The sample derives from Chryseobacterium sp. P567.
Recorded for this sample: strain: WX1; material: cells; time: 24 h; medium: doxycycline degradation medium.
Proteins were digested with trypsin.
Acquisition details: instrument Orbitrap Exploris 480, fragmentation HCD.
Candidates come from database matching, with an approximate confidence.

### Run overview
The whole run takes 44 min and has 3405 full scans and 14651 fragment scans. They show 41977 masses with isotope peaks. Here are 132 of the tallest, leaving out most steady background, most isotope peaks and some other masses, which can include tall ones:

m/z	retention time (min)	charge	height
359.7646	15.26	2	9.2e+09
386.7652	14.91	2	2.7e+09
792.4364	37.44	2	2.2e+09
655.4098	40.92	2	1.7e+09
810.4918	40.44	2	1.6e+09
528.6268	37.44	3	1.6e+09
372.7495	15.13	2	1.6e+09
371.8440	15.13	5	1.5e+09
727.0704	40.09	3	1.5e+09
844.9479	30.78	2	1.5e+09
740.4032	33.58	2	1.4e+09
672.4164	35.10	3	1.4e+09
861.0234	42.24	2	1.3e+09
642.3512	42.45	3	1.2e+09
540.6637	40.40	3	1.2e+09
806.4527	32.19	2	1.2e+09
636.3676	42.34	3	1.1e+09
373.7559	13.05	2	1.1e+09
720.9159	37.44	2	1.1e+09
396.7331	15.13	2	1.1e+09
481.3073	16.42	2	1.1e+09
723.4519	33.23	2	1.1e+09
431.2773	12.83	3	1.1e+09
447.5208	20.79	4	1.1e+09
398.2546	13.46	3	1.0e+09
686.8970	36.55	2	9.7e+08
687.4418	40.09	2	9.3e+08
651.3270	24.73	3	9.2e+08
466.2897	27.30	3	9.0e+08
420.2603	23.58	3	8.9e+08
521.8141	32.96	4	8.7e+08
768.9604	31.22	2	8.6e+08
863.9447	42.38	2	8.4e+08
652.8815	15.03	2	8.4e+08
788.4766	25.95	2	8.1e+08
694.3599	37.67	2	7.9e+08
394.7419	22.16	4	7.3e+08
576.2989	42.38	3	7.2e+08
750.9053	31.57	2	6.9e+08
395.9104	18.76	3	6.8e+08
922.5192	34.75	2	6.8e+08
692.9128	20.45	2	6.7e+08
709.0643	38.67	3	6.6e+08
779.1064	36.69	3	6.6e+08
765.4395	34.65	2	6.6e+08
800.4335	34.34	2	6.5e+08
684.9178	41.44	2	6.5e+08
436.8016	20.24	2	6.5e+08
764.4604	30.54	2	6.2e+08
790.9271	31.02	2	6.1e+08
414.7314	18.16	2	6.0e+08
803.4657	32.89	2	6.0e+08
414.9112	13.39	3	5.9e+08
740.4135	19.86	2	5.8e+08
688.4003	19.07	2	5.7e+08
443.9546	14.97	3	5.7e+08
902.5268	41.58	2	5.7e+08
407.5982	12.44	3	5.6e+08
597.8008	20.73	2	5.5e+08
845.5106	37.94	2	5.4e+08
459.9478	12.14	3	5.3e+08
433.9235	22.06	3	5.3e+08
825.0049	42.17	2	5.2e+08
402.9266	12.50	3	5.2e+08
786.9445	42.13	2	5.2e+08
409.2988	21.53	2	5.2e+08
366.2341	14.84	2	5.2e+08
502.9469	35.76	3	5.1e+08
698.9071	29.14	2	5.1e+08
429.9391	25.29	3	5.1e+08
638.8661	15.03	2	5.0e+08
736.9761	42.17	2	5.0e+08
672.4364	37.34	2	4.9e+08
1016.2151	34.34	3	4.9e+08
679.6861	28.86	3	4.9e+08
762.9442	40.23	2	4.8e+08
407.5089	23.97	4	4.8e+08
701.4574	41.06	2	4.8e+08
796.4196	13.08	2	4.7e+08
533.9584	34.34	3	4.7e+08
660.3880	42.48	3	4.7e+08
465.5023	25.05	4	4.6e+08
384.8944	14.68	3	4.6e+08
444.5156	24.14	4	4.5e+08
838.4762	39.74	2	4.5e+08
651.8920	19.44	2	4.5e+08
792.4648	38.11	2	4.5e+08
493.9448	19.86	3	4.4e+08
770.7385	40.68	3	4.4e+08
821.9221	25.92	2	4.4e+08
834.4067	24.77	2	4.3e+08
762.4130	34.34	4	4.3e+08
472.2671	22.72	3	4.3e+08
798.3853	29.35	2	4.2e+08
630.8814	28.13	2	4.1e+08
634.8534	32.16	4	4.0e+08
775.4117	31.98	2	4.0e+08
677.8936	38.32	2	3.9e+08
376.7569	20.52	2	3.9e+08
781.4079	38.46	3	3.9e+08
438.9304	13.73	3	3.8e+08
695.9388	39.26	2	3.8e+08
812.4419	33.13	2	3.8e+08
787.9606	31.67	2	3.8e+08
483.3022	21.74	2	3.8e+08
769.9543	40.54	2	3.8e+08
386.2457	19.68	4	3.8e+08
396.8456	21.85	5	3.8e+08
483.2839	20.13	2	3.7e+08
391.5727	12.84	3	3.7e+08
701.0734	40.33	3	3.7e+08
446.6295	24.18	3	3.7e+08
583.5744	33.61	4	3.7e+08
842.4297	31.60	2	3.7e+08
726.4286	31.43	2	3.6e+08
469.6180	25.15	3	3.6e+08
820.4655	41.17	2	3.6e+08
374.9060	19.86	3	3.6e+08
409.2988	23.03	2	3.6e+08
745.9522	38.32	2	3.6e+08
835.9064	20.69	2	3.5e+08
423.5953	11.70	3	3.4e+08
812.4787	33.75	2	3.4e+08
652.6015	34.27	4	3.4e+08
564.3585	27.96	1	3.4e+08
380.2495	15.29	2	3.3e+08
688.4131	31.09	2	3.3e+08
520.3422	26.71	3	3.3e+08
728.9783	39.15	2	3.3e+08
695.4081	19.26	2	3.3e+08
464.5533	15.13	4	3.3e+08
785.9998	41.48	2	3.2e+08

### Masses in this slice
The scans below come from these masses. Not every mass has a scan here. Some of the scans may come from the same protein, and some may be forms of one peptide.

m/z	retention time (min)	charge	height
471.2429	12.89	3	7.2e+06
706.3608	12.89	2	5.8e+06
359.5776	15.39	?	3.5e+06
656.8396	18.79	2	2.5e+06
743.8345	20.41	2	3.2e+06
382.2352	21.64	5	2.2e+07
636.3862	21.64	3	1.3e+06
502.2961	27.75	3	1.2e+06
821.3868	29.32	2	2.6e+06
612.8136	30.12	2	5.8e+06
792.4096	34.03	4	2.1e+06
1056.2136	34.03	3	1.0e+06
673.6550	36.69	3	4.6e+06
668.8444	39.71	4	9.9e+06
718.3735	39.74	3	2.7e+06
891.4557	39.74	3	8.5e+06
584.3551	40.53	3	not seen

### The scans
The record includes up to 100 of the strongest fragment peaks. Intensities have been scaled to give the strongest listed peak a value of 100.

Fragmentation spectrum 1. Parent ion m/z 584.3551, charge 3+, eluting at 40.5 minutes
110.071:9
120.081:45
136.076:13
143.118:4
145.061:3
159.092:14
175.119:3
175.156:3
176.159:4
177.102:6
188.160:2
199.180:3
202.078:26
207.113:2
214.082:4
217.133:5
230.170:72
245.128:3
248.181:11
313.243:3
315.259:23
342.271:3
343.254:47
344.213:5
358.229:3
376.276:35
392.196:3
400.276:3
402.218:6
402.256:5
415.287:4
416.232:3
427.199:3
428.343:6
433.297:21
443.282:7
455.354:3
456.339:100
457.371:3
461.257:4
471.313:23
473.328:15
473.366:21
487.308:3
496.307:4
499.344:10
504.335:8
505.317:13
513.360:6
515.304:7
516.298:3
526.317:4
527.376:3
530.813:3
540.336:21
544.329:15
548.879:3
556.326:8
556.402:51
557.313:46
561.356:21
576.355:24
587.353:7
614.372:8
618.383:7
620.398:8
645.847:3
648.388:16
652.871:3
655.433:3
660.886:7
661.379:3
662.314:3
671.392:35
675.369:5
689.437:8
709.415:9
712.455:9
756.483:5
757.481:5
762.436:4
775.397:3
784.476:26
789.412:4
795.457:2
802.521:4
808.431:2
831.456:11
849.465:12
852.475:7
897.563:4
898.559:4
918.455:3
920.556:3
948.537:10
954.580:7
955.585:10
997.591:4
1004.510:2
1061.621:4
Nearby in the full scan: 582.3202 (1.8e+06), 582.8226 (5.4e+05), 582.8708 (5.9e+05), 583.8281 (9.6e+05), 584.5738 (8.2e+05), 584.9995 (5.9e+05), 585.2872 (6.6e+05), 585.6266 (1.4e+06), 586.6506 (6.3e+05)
Candidates: {"(tmt)-AGLFSGSVLIAEK(tmt) at M+1": "99%"}
From: SusF/SusE family outer membrane protein (EU348_01265, A0A411DHQ5, Chryseobacterium indologenes)
Fragment matches:
* 120.081 = F immonium
* 230.170 = intact tag
* 358.229 = b2
* 376.276 = y1
* 471.313 = b3
* 487.308 = y2-H2O
* 505.317 = y2
* 576.355 = y3
* 618.383 = b4
* 689.437 = y4
* 762.436 = b6
* 802.521 = y5
* 831.456 = b7-H2O
* 849.465 = b7
* 948.537 = b8
* 1061.621 = b9

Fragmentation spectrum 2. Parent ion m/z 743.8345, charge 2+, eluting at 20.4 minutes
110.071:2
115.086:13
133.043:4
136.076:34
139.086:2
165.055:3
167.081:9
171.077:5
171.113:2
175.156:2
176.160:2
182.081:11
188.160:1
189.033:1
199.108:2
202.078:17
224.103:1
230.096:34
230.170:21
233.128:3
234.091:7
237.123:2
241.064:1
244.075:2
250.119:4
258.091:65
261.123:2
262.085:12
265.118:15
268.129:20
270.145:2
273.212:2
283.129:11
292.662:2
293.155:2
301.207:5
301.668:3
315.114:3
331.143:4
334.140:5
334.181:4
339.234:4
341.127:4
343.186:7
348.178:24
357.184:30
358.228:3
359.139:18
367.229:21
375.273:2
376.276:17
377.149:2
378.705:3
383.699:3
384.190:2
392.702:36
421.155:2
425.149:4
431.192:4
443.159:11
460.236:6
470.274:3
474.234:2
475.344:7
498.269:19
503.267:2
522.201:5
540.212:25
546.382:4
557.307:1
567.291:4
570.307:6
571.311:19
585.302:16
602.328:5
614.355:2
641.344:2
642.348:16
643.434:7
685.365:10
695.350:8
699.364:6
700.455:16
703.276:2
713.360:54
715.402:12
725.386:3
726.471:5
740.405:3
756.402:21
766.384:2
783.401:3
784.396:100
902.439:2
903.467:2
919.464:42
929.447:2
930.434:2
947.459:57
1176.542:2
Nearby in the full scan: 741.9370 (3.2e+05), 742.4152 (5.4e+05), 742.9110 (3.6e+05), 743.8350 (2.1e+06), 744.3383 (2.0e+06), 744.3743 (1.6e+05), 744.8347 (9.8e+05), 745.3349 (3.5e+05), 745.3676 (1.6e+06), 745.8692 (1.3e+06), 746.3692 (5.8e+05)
Candidates: {"(tmt)-HMSQAYPC(cam)TY": "99%"}
From: SDR family NAD(P)-dependent oxidoreductase (EU348_06880, A0A411DKQ0, Chryseobacterium indologenes)
Fragment matches:
* 110.071 = H immonium
* 133.043 = C(cam) immonium
* 136.076 = Y immonium
* 182.081 = y1
* 230.096 = internal PC(cam)-CO
* 230.170 = intact tag
* 233.128 = internal YP-CO
* 234.091 = internal C(cam)T-CO
* 244.075 = internal C(cam)T-H2O
* 258.091 = internal PC(cam)
* 261.123 = internal YP
* 262.085 = internal C(cam)T
* 265.118 = y2-H2O
* 283.129 = y2
* 339.234 = a1
* 341.127 = internal PC(cam)T-H2O
* 359.139 = internal PC(cam)T
* 367.229 = b1
* 383.699 = b5-H2O^2
* 384.190 = b5-NH3^2
* 392.702 = b5^2
* 421.155 = internal YPC(cam)
* 425.149 = y3-H2O
* 443.159 = y3
* 470.274 = a2
* 474.234 = b6^2
* 498.269 = b2
* 522.201 = y4-H2O
* 540.212 = y4
* 557.307 = a3
* 567.291 = b3-H2O
* 585.302 = b3
* 685.365 = a4
* 695.350 = b4-H2O
* 703.276 = y5
* 713.360 = b4
* 756.402 = a5
* 766.384 = b5-H2O
* 784.396 = b5
* 919.464 = a6
* 929.447 = b6-H2O
* 930.434 = b6-NH3
* 947.459 = b6

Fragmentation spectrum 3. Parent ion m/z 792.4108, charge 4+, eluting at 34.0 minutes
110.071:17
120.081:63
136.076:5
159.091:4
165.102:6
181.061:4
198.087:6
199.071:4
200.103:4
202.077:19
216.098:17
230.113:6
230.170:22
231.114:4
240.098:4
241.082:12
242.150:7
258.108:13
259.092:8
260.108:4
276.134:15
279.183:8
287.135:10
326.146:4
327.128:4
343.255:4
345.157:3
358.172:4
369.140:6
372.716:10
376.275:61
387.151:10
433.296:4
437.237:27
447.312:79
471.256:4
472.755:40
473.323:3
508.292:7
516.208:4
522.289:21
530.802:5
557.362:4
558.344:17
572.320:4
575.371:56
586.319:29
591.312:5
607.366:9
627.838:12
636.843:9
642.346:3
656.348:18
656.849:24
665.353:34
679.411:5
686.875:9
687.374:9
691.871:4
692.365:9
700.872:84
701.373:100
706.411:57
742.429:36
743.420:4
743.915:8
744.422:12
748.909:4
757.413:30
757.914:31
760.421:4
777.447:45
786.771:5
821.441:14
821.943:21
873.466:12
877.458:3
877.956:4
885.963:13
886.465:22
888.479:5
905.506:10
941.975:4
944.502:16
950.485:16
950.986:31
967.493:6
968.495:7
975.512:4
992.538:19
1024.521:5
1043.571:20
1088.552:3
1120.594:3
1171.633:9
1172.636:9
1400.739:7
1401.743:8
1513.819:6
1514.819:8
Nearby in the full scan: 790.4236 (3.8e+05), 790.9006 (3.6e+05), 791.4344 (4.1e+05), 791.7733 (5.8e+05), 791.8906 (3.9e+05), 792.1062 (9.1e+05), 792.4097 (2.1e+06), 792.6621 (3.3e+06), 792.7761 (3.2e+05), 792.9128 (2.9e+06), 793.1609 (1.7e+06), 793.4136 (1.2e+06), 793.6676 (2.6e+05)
Candidates: {"(tmt)-LYTHEAVQTGAIQEEFQSQAMQAK(tmt)": "99%"}
From: SDR family NAD(P)-dependent oxidoreductase (EU348_06880, A0A411DKQ0, Chryseobacterium indologenes)
Fragment matches:
* 110.071 = H immonium
* 120.081 = F immonium
* 136.076 = Y immonium
* 198.087 = internal QS-H2O
* 200.103 = internal QA
* 216.098 = internal QS
* 230.113 = internal QT
* 230.170 = intact tag
* 240.098 = internal QE-H2O
* 241.082 = internal EE-H2O
* 242.150 = internal IQ
* 258.108 = internal QE
* 259.092 = internal EE
* 260.108 = internal MQ
* 276.134 = internal FQ
* 287.135 = internal QTG
* 343.255 = b1
* 358.172 = internal QTGA
* 369.140 = internal QEE-H2O
* 372.716 = b4^2
* 376.275 = y1
* 387.151 = internal QEE
* 437.237 = b5^2
* 447.312 = y2
* 472.755 = b6^2
* 522.289 = b7^2
* 557.362 = y3-H2O
* 558.344 = y3-NH3
* 575.371 = y3
* 586.319 = b8^2
* 607.366 = b3
* 627.838 = b9-H2O^2
* 636.843 = b9^2
* 656.348 = b10-H2O^2
* 656.849 = b10-H2O^2 M+1
* 665.353 = b10^2
* 691.871 = b11-H2O^2
* 692.365 = b11-NH3^2
* 700.872 = b11^2
* 701.373 = b11^2 M+1
* 706.411 = y4
* 744.422 = b4
* 757.413 = b12^2
* 757.914 = b12^2 M+1
* 760.421 = y5-NH3
* 777.447 = y5
* 821.441 = b13^2
* 821.943 = b13^2 M+1
* 873.466 = b5
* 877.458 = b14-NH3^2
* 877.956 = b14-NH3^2 M+1
* 885.963 = b14^2
* 886.465 = b14^2 M+1
* 888.479 = y6-NH3
* 905.506 = y6
* 941.975 = b15-NH3^2
* 944.502 = b6
* 950.485 = b15^2
* 950.986 = b15^2 M+1
* 975.512 = y7-NH3
* 992.538 = y7
* 1043.571 = b7
* 1120.594 = y8
* 1171.633 = b8
* 1172.636 = b8 M+1
* 1400.739 = b11
* 1401.743 = b11 M+1
* 1513.819 = b12
* 1514.819 = b12 M+1

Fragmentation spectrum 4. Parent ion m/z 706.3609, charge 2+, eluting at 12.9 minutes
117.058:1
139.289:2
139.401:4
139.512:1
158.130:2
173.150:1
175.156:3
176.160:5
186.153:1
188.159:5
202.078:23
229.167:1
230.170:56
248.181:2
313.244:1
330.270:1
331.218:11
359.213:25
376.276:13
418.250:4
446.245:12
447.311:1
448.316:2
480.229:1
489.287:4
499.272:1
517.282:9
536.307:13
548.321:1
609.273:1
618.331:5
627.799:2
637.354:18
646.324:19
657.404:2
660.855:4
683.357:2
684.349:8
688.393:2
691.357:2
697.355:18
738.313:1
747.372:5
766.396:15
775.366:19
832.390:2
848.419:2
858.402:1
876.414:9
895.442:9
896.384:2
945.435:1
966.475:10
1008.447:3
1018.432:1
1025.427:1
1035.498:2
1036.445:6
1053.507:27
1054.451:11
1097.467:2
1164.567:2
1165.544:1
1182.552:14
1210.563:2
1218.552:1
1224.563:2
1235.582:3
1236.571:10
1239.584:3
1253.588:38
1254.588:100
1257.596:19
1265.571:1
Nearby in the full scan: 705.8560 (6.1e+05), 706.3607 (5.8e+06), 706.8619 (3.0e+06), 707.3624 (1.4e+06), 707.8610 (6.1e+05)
Candidates: {"(tmt)-ESAEETC(cam)K(tmt)": "99%"}
From: NUDIX domain-containing protein (EG352_13560, A0AAD1DVS2, Chryseobacterium indologenes)
Fragment matches:
* 230.170 = intact tag
* 331.218 = a1
* 359.213 = b1
* 376.276 = y1
* 418.250 = a2
* 446.245 = b2
* 489.287 = a3
* 499.272 = b3-H2O
* 517.282 = b3
* 536.307 = y2
* 618.331 = a4
* 637.354 = y3
* 646.324 = b4
* 697.355 = precursor-H2O^2
* 747.372 = a5
* 766.396 = y4
* 775.366 = b5
* 848.419 = a6
* 858.402 = b6-H2O
* 876.414 = b6
* 895.442 = y5
* 966.475 = y6
* 1008.447 = a7
* 1018.432 = b7-H2O
* 1035.498 = y7-H2O
* 1036.445 = b7
* 1053.507 = y7

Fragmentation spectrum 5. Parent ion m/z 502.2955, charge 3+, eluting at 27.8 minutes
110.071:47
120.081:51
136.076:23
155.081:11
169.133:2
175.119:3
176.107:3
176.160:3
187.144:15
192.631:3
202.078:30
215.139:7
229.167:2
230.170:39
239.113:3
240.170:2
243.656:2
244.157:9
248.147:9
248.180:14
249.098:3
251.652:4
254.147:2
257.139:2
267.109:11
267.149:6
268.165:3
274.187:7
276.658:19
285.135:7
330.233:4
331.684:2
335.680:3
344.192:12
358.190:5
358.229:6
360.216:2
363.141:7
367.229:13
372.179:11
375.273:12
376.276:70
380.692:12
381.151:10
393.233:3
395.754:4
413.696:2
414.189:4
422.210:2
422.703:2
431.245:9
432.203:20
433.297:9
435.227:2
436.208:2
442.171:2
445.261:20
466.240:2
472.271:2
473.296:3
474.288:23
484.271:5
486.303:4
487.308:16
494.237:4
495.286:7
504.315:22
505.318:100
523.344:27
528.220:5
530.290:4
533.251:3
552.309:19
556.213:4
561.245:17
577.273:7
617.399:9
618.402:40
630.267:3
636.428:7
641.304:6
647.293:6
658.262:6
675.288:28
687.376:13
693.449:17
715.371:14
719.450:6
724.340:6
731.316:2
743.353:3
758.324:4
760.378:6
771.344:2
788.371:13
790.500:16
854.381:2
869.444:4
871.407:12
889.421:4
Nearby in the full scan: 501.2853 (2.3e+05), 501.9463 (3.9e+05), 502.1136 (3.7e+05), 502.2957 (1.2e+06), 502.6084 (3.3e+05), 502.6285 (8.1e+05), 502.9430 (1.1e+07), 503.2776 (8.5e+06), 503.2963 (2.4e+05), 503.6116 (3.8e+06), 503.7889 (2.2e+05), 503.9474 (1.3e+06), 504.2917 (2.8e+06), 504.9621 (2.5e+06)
Candidates: {"(tmt)-HQGYPGLFK(tmt)": "99%"}
From: SDR family NAD(P)-dependent oxidoreductase (EU348_06880, A0A411DKQ0, Chryseobacterium indologenes)
Fragment matches:
* 110.071 = H immonium
* 120.081 = F immonium
* 136.076 = Y immonium
* 230.170 = intact tag
* 248.147 = b2^2
* 268.165 = internal PGL
* 276.658 = b3^2
* 358.190 = b4^2
* 367.229 = b1
* 376.276 = y1
* 395.754 = y5^2
* 435.227 = b6^2
* 495.286 = b2
* 523.344 = y2
* 552.309 = b3
* 636.428 = y3
* 687.376 = a4
* 693.449 = y4
* 715.371 = b4
* 790.500 = y5
* 869.444 = b6

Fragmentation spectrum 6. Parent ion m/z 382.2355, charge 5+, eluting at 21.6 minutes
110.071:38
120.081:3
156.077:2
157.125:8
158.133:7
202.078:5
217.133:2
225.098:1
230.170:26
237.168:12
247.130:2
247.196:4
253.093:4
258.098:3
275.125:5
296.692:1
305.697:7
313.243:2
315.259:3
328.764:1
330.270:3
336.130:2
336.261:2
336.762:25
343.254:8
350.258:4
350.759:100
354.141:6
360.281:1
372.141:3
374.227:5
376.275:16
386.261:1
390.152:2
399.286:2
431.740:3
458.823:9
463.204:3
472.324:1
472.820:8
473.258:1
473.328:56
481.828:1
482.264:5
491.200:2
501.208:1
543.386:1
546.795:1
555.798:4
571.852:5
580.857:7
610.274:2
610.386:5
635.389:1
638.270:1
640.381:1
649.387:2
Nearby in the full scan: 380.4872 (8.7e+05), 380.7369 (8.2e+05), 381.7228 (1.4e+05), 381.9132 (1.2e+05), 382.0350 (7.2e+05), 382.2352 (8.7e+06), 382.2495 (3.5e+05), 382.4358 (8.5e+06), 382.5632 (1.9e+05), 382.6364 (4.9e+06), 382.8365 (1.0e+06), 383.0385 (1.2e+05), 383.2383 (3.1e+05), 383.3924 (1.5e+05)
Candidates: {"(tmt)-LK(tmt)PFTDHHPK(tmt)": "99%"}
From: Nucleotidyltransferase family protein (EG352_16340, A0AAD1DWH6, Chryseobacterium indologenes)
Fragment matches:
* 110.071 = H immonium
* 120.081 = F immonium
* 225.098 = internal DH-CO
* 230.170 = intact tag
* 237.168 = y2^2
* 247.130 = internal HH-CO
* 253.093 = internal DH
* 275.125 = internal HH
* 305.697 = y3^2
* 315.259 = a1
* 336.130 = internal TDH-H2O
* 343.254 = b1
* 350.759 = b2^2
* 354.141 = internal TDH
* 374.227 = y4^2
* 376.275 = y1
* 390.152 = internal DHH
* 399.286 = b3^2
* 431.740 = y5^2
* 472.820 = b4^2
* 473.258 = y6-H2O^2
* 473.328 = y2
* 482.264 = y6^2
* 491.200 = internal TDHH
* 501.208 = internal FTDH
* 546.795 = y7-H2O^2
* 555.798 = y7^2
* 571.852 = b6-H2O^2
* 580.857 = b6^2
* 610.386 = y3
* 640.381 = b7-H2O^2
* 649.387 = b7^2

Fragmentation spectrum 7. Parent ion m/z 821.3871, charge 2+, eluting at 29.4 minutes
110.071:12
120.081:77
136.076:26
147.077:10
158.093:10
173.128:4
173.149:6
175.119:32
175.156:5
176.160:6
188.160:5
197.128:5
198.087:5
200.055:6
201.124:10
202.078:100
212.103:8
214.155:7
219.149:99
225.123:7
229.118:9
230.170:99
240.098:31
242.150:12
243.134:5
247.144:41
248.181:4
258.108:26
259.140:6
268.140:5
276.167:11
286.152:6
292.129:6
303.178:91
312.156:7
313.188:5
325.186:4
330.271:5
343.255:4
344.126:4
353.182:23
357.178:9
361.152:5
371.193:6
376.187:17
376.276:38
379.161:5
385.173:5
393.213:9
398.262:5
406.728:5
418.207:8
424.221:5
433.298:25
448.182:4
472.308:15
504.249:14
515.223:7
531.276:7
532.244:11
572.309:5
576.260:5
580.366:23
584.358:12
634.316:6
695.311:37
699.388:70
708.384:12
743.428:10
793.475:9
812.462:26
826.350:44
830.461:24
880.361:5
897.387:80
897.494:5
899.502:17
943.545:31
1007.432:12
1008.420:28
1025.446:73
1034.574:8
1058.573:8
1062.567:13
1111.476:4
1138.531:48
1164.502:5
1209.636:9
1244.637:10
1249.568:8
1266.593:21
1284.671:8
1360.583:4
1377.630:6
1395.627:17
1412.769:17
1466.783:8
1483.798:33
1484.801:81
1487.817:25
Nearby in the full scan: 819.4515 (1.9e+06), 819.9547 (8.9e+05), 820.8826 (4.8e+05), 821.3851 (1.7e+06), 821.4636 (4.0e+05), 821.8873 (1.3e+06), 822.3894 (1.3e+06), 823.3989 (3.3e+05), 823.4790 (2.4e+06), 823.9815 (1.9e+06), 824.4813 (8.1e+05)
Candidates: {"FVEQLQAMYNDGAR": "99%"}
From: SDR family NAD(P)-dependent oxidoreductase (EU348_06880, A0A411DKQ0, Chryseobacterium indologenes)
Fragment matches:
* 120.081 = F immonium
* 136.076 = Y immonium
* 158.093 = y1-NH3
* 175.119 = y1
* 201.124 = internal VE-CO
* 214.155 = internal QL-CO
* 219.149 = a2
* 229.118 = internal VE
* 240.098 = internal EQ-H2O
* 242.150 = internal QL
* 247.144 = b2
* 258.108 = internal EQ
* 286.152 = y3-NH3
* 303.178 = y3
* 313.188 = internal LQA
* 353.182 = internal EQL-H2O
* 357.178 = internal VEQ
* 371.193 = internal EQL
* 376.187 = b3
* 418.207 = y4
* 504.249 = b4
* 515.223 = y5-NH3
* 532.244 = y5
* 695.311 = y6
* 826.350 = y7
* 880.361 = y8-NH3
* 897.387 = y8
* 1007.432 = y9-H2O
* 1008.420 = y9-NH3
* 1025.446 = y9
* 1138.531 = y10
* 1249.568 = y11-NH3
* 1266.593 = y11
* 1377.630 = y12-H2O
* 1395.627 = y12

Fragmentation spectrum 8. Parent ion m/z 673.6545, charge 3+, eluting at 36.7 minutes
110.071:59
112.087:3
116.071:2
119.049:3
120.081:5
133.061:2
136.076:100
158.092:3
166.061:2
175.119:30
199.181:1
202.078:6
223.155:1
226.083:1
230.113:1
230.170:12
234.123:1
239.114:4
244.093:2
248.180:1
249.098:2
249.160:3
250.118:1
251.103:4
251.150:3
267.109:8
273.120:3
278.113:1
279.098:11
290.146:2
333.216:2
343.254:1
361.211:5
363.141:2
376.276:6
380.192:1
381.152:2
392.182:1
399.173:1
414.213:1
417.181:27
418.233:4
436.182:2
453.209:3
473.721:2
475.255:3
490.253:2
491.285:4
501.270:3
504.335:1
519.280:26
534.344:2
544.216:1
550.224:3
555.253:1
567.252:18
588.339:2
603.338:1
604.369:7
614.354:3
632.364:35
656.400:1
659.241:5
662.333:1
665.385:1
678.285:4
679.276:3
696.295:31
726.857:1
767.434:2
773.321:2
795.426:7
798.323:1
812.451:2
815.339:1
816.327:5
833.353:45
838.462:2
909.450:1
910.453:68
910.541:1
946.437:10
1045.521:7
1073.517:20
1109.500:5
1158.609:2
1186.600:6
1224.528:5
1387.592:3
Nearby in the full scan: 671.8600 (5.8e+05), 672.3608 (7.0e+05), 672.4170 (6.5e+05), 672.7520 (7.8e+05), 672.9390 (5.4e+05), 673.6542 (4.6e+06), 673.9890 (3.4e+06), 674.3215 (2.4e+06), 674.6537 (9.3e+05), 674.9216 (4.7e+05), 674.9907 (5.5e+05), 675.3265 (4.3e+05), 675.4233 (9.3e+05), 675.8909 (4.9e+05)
Candidates: {"(tmt)-MGTIYDYIHENYDR": "99%"}
From: AraC family transcriptional regulator (EU348_16640, A0A411DQW8, Chryseobacterium indologenes)
Fragment matches:
* 110.071 = H immonium
* 112.087 = R-NH3 immonium
* 136.076 = Y immonium
* 158.092 = y1-NH3
* 175.119 = y1
* 223.155 = internal IH-CO
* 226.083 = internal EN-H2O
* 230.170 = intact tag
* 239.114 = internal HE-CO
* 244.093 = internal EN
* 249.098 = internal HE-H2O
* 250.118 = internal NY-CO
* 251.103 = internal YD-CO
* 251.150 = internal IH
* 267.109 = internal HE
* 273.120 = y2-NH3
* 278.113 = internal NY
* 279.098 = internal YD
* 290.146 = y2
* 333.216 = a1
* 361.211 = b1
* 363.141 = internal HEN-H2O
* 380.192 = internal IHE
* 381.152 = internal HEN
* 392.182 = internal IYD
* 414.213 = internal YIH
* 417.181 = y6^2
* 418.233 = b2
* 436.182 = y3-NH3
* 453.209 = y3
* 473.721 = y7^2
* 491.285 = a3
* 501.270 = b3-H2O
* 519.280 = b3
* 544.216 = internal HENY
* 550.224 = y4-NH3
* 555.253 = y8^2
* 567.252 = y4
* 604.369 = a4
* 614.354 = b4-H2O
* 632.364 = b4
* 662.333 = b9^2
* 678.285 = y5-H2O
* 696.295 = y5
* 726.857 = b10^2
* 767.434 = a5
* 795.426 = b5
* 815.339 = y6-H2O
* 816.327 = y6-NH3
* 833.353 = y6
* 910.453 = b6
* 946.437 = y7
* 1045.521 = a7
* 1073.517 = b7
* 1109.500 = y8
* 1158.609 = a8
* 1186.600 = b8
* 1224.528 = y9
* 1387.592 = y10

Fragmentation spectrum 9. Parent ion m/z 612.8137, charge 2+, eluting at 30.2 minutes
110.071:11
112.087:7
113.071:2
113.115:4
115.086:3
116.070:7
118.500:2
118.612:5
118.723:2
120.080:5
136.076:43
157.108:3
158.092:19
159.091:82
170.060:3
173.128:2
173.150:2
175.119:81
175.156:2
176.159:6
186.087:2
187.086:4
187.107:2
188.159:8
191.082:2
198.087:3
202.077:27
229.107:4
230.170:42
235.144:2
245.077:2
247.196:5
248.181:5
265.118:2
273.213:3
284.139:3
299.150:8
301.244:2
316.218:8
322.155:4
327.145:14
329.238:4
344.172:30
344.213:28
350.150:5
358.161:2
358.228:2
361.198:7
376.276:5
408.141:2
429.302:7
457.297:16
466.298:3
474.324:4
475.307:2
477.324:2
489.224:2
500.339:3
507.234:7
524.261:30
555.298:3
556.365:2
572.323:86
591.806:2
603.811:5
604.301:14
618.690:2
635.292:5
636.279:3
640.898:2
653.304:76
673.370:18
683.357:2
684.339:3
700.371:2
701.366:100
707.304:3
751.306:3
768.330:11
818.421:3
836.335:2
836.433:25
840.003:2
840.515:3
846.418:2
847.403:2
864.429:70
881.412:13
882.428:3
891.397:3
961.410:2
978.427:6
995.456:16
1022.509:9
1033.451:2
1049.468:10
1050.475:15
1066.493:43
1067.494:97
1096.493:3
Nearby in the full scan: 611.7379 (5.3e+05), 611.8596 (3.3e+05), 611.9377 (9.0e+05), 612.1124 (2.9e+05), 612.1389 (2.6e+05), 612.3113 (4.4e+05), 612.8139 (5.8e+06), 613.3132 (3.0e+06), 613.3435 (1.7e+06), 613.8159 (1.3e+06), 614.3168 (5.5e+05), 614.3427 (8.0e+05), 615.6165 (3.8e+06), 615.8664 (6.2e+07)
Candidates: {"(tmt)-NLDEYWR": "99%"}
From: SDR family NAD(P)-dependent oxidoreductase (EU348_06880, A0A411DKQ0, Chryseobacterium indologenes)
Fragment matches:
* 112.087 = R-NH3 immonium
* 136.076 = Y immonium
* 157.108 = y1-H2O
* 158.092 = y1-NH3
* 159.091 = W immonium
* 175.119 = y1
* 230.170 = intact tag
* 245.077 = internal DE
* 316.218 = a1
* 322.155 = internal YW-CO
* 344.172 = y2-NH3
* 344.213 = b1
* 350.150 = internal YW
* 358.161 = internal LDE
* 361.198 = y2
* 408.141 = internal DEY
* 429.302 = a2
* 457.297 = b2
* 507.234 = y3-NH3
* 524.261 = y3
* 555.298 = b3-NH3
* 572.323 = b3
* 603.811 = precursor-H2O^2
* 604.301 = precursor-NH3^2
* 635.292 = y4-H2O
* 636.279 = y4-NH3
* 653.304 = y4
* 673.370 = a4
* 683.357 = b4-H2O
* 684.339 = b4-NH3
* 701.366 = b4
* 751.306 = y5-NH3
* 768.330 = y5
* 836.433 = a5
* 846.418 = b5-H2O
* 847.403 = b5-NH3
* 864.429 = b5
* 881.412 = y6

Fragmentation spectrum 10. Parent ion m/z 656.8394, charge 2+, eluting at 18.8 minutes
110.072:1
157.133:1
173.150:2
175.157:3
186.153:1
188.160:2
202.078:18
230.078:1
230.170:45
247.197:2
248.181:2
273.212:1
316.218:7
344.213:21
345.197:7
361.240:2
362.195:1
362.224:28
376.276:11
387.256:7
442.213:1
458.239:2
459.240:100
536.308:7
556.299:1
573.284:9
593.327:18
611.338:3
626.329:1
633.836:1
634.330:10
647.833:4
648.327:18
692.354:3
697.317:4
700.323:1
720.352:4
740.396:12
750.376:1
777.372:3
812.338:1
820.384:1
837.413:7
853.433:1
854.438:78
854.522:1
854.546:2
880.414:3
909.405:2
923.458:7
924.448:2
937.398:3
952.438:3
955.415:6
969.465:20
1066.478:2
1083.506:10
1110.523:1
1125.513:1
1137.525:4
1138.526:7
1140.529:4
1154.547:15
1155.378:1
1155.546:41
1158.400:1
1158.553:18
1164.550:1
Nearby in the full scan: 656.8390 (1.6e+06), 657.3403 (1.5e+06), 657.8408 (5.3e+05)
Candidates: {"(tmt)-NN(deam)NFGC(cam)K(tmt)": "99%"}
From: Nucleotidyltransferase family protein (EG352_16340, A0AAD1DWH6, Chryseobacterium indologenes)
Fragment matches:
* 230.078 = internal N(deam)N
* 230.170 = intact tag
* 316.218 = a1
* 344.213 = b1
* 376.276 = y1
* 442.213 = b2-NH3
* 459.240 = b2
* 536.308 = y2
* 573.284 = b3
* 593.327 = y3
* 647.833 = precursor-H2O^2
* 648.327 = precursor-NH3^2
* 692.354 = a4
* 720.352 = b4
* 740.396 = y4
* 777.372 = b5
* 837.413 = y5-NH3
* 854.438 = y5
* 909.405 = a6
* 937.398 = b6
* 952.438 = y6-NH3
* 969.465 = y6

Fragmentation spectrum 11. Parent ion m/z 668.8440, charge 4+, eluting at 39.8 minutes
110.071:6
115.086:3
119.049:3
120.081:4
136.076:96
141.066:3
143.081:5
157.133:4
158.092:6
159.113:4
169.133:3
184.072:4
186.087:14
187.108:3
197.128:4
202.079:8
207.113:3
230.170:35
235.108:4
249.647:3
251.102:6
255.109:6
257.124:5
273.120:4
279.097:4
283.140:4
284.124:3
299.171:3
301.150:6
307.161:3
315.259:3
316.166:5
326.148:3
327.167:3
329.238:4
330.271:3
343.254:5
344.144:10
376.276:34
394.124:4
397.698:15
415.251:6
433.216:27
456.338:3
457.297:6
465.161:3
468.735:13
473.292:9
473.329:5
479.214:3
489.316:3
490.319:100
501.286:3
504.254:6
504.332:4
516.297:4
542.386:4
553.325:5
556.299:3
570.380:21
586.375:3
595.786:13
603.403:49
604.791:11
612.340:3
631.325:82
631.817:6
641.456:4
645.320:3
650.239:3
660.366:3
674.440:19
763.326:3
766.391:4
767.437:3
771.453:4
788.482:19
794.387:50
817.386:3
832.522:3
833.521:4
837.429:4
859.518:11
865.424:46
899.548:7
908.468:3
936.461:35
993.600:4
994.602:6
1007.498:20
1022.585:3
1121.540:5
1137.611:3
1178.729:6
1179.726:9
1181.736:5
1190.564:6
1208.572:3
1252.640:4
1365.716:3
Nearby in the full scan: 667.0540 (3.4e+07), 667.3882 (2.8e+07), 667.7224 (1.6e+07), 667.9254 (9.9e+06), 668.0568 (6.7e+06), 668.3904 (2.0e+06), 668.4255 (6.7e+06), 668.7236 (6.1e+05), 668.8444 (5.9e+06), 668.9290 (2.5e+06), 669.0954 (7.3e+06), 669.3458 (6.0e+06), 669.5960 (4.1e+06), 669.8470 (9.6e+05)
Candidates: {"(tmt)-GQTDYAAANSVLDDYANALNK(tmt)": "99%"}
From: SDR family NAD(P)-dependent oxidoreductase (EU348_06880, A0A411DKQ0, Chryseobacterium indologenes)
Fragment matches:
* 115.086 = internal AA-CO
* 136.076 = Y immonium
* 143.081 = internal AA
* 158.092 = internal AN-CO
* 159.113 = internal SV-CO
* 186.087 = internal AN
* 187.108 = internal SV
* 207.113 = internal YA-CO
* 230.170 = intact tag
* 235.108 = internal YA
* 251.102 = internal DY-CO
* 255.109 = internal ANS-H2O
* 257.124 = internal AAN
* 273.120 = internal ANS
* 279.097 = internal DY
* 283.140 = internal NSV-H2O
* 299.171 = internal NAL
* 301.150 = internal NSV
* 344.144 = internal LDD
* 376.276 = y1
* 394.124 = internal DDY
* 415.251 = b2
* 465.161 = internal DDYA
* 473.292 = y2-NH3
* 490.319 = y2
* 516.297 = b3
* 586.375 = y3-NH3
* 603.403 = y3
* 631.325 = b4
* 674.440 = y4
* 766.391 = a5
* 771.453 = y5-NH3
* 788.482 = y5
* 794.387 = b5
* 837.429 = a6
* 859.518 = y6
* 865.424 = b6
* 908.468 = a7
* 936.461 = b7
* 1007.498 = b8
* 1022.585 = y7
* 1121.540 = b9
* 1137.611 = y8
* 1190.564 = b10-H2O
* 1208.572 = b10
* 1252.640 = y9
* 1365.716 = y10

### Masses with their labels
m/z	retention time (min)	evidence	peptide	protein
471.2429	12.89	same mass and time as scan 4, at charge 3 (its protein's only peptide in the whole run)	(tmt)-ESAEETC(cam)K(tmt)	NUDIX domain-containing protein (A0AAD1DVS2) (rests on one peptide)
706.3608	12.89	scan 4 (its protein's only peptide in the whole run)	(tmt)-ESAEETC(cam)K(tmt)	NUDIX domain-containing protein (A0AAD1DVS2) (rests on one peptide)
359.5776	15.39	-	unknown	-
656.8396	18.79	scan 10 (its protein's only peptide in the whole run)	(tmt)-NN(deam)NFGC(cam)K(tmt)	Nucleotidyltransferase family protein (A0AAD1DWH6) (rests on one peptide)
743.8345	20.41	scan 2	(tmt)-HMSQAYPC(cam)TY	SDR family NAD(P)-dependent oxidoreductase (A0A411DKQ0)
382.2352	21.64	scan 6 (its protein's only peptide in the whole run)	(tmt)-LK(tmt)PFTDHHPK(tmt)	Nucleotidyltransferase family protein (A0AAD1DWH6) (rests on one peptide)
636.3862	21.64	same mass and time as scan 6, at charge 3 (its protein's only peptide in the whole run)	(tmt)-LK(tmt)PFTDHHPK(tmt)	Nucleotidyltransferase family protein (A0AAD1DWH6) (rests on one peptide)
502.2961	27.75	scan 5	(tmt)-HQGYPGLFK(tmt)	SDR family NAD(P)-dependent oxidoreductase (A0A411DKQ0)
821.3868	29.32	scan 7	FVEQLQAMYNDGAR	SDR family NAD(P)-dependent oxidoreductase (A0A411DKQ0)
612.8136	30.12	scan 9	(tmt)-NLDEYWR	SDR family NAD(P)-dependent oxidoreductase (A0A411DKQ0)
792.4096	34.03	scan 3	(tmt)-LYTHEAVQTGAIQEEFQSQAMQAK(tmt)	SDR family NAD(P)-dependent oxidoreductase (A0A411DKQ0)
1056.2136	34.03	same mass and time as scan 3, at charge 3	(tmt)-LYTHEAVQTGAIQEEFQSQAMQAK(tmt)	SDR family NAD(P)-dependent oxidoreductase (A0A411DKQ0)
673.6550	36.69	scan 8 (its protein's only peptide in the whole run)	(tmt)-MGTIYDYIHENYDR	AraC family transcriptional regulator (A0A411DQW8) (rests on one peptide)
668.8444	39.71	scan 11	(tmt)-GQTDYAAANSVLDDYANALNK(tmt)	SDR family NAD(P)-dependent oxidoreductase (A0A411DKQ0)
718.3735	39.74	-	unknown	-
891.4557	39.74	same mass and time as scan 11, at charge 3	(tmt)-GQTDYAAANSVLDDYANALNK(tmt)	SDR family NAD(P)-dependent oxidoreductase (A0A411DKQ0)
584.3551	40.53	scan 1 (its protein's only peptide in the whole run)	(tmt)-AGLFSGSVLIAEK(tmt) at M+1	SusF/SusE family outer membrane protein (A0A411DHQ5) (rests on one peptide)

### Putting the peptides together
- Scans 2, 3, 5, 7, 9 and 11: 6 peptides of SDR family NAD(P)-dependent oxidoreductase (EU348_06880, A0A411DKQ0, Chryseobacterium indologenes). These scans cover residues 493-516, 658-664, 1434-1447, 1988-1996, 2088-2097 and 2256-2276 of its 2341 residues.
- Scans 6 and 10: 2 peptides of Nucleotidyltransferase family protein (EG352_16340, A0AAD1DWH6, Chryseobacterium indologenes). These scans cover residues 14-23 and 67-73 of its 237 residues.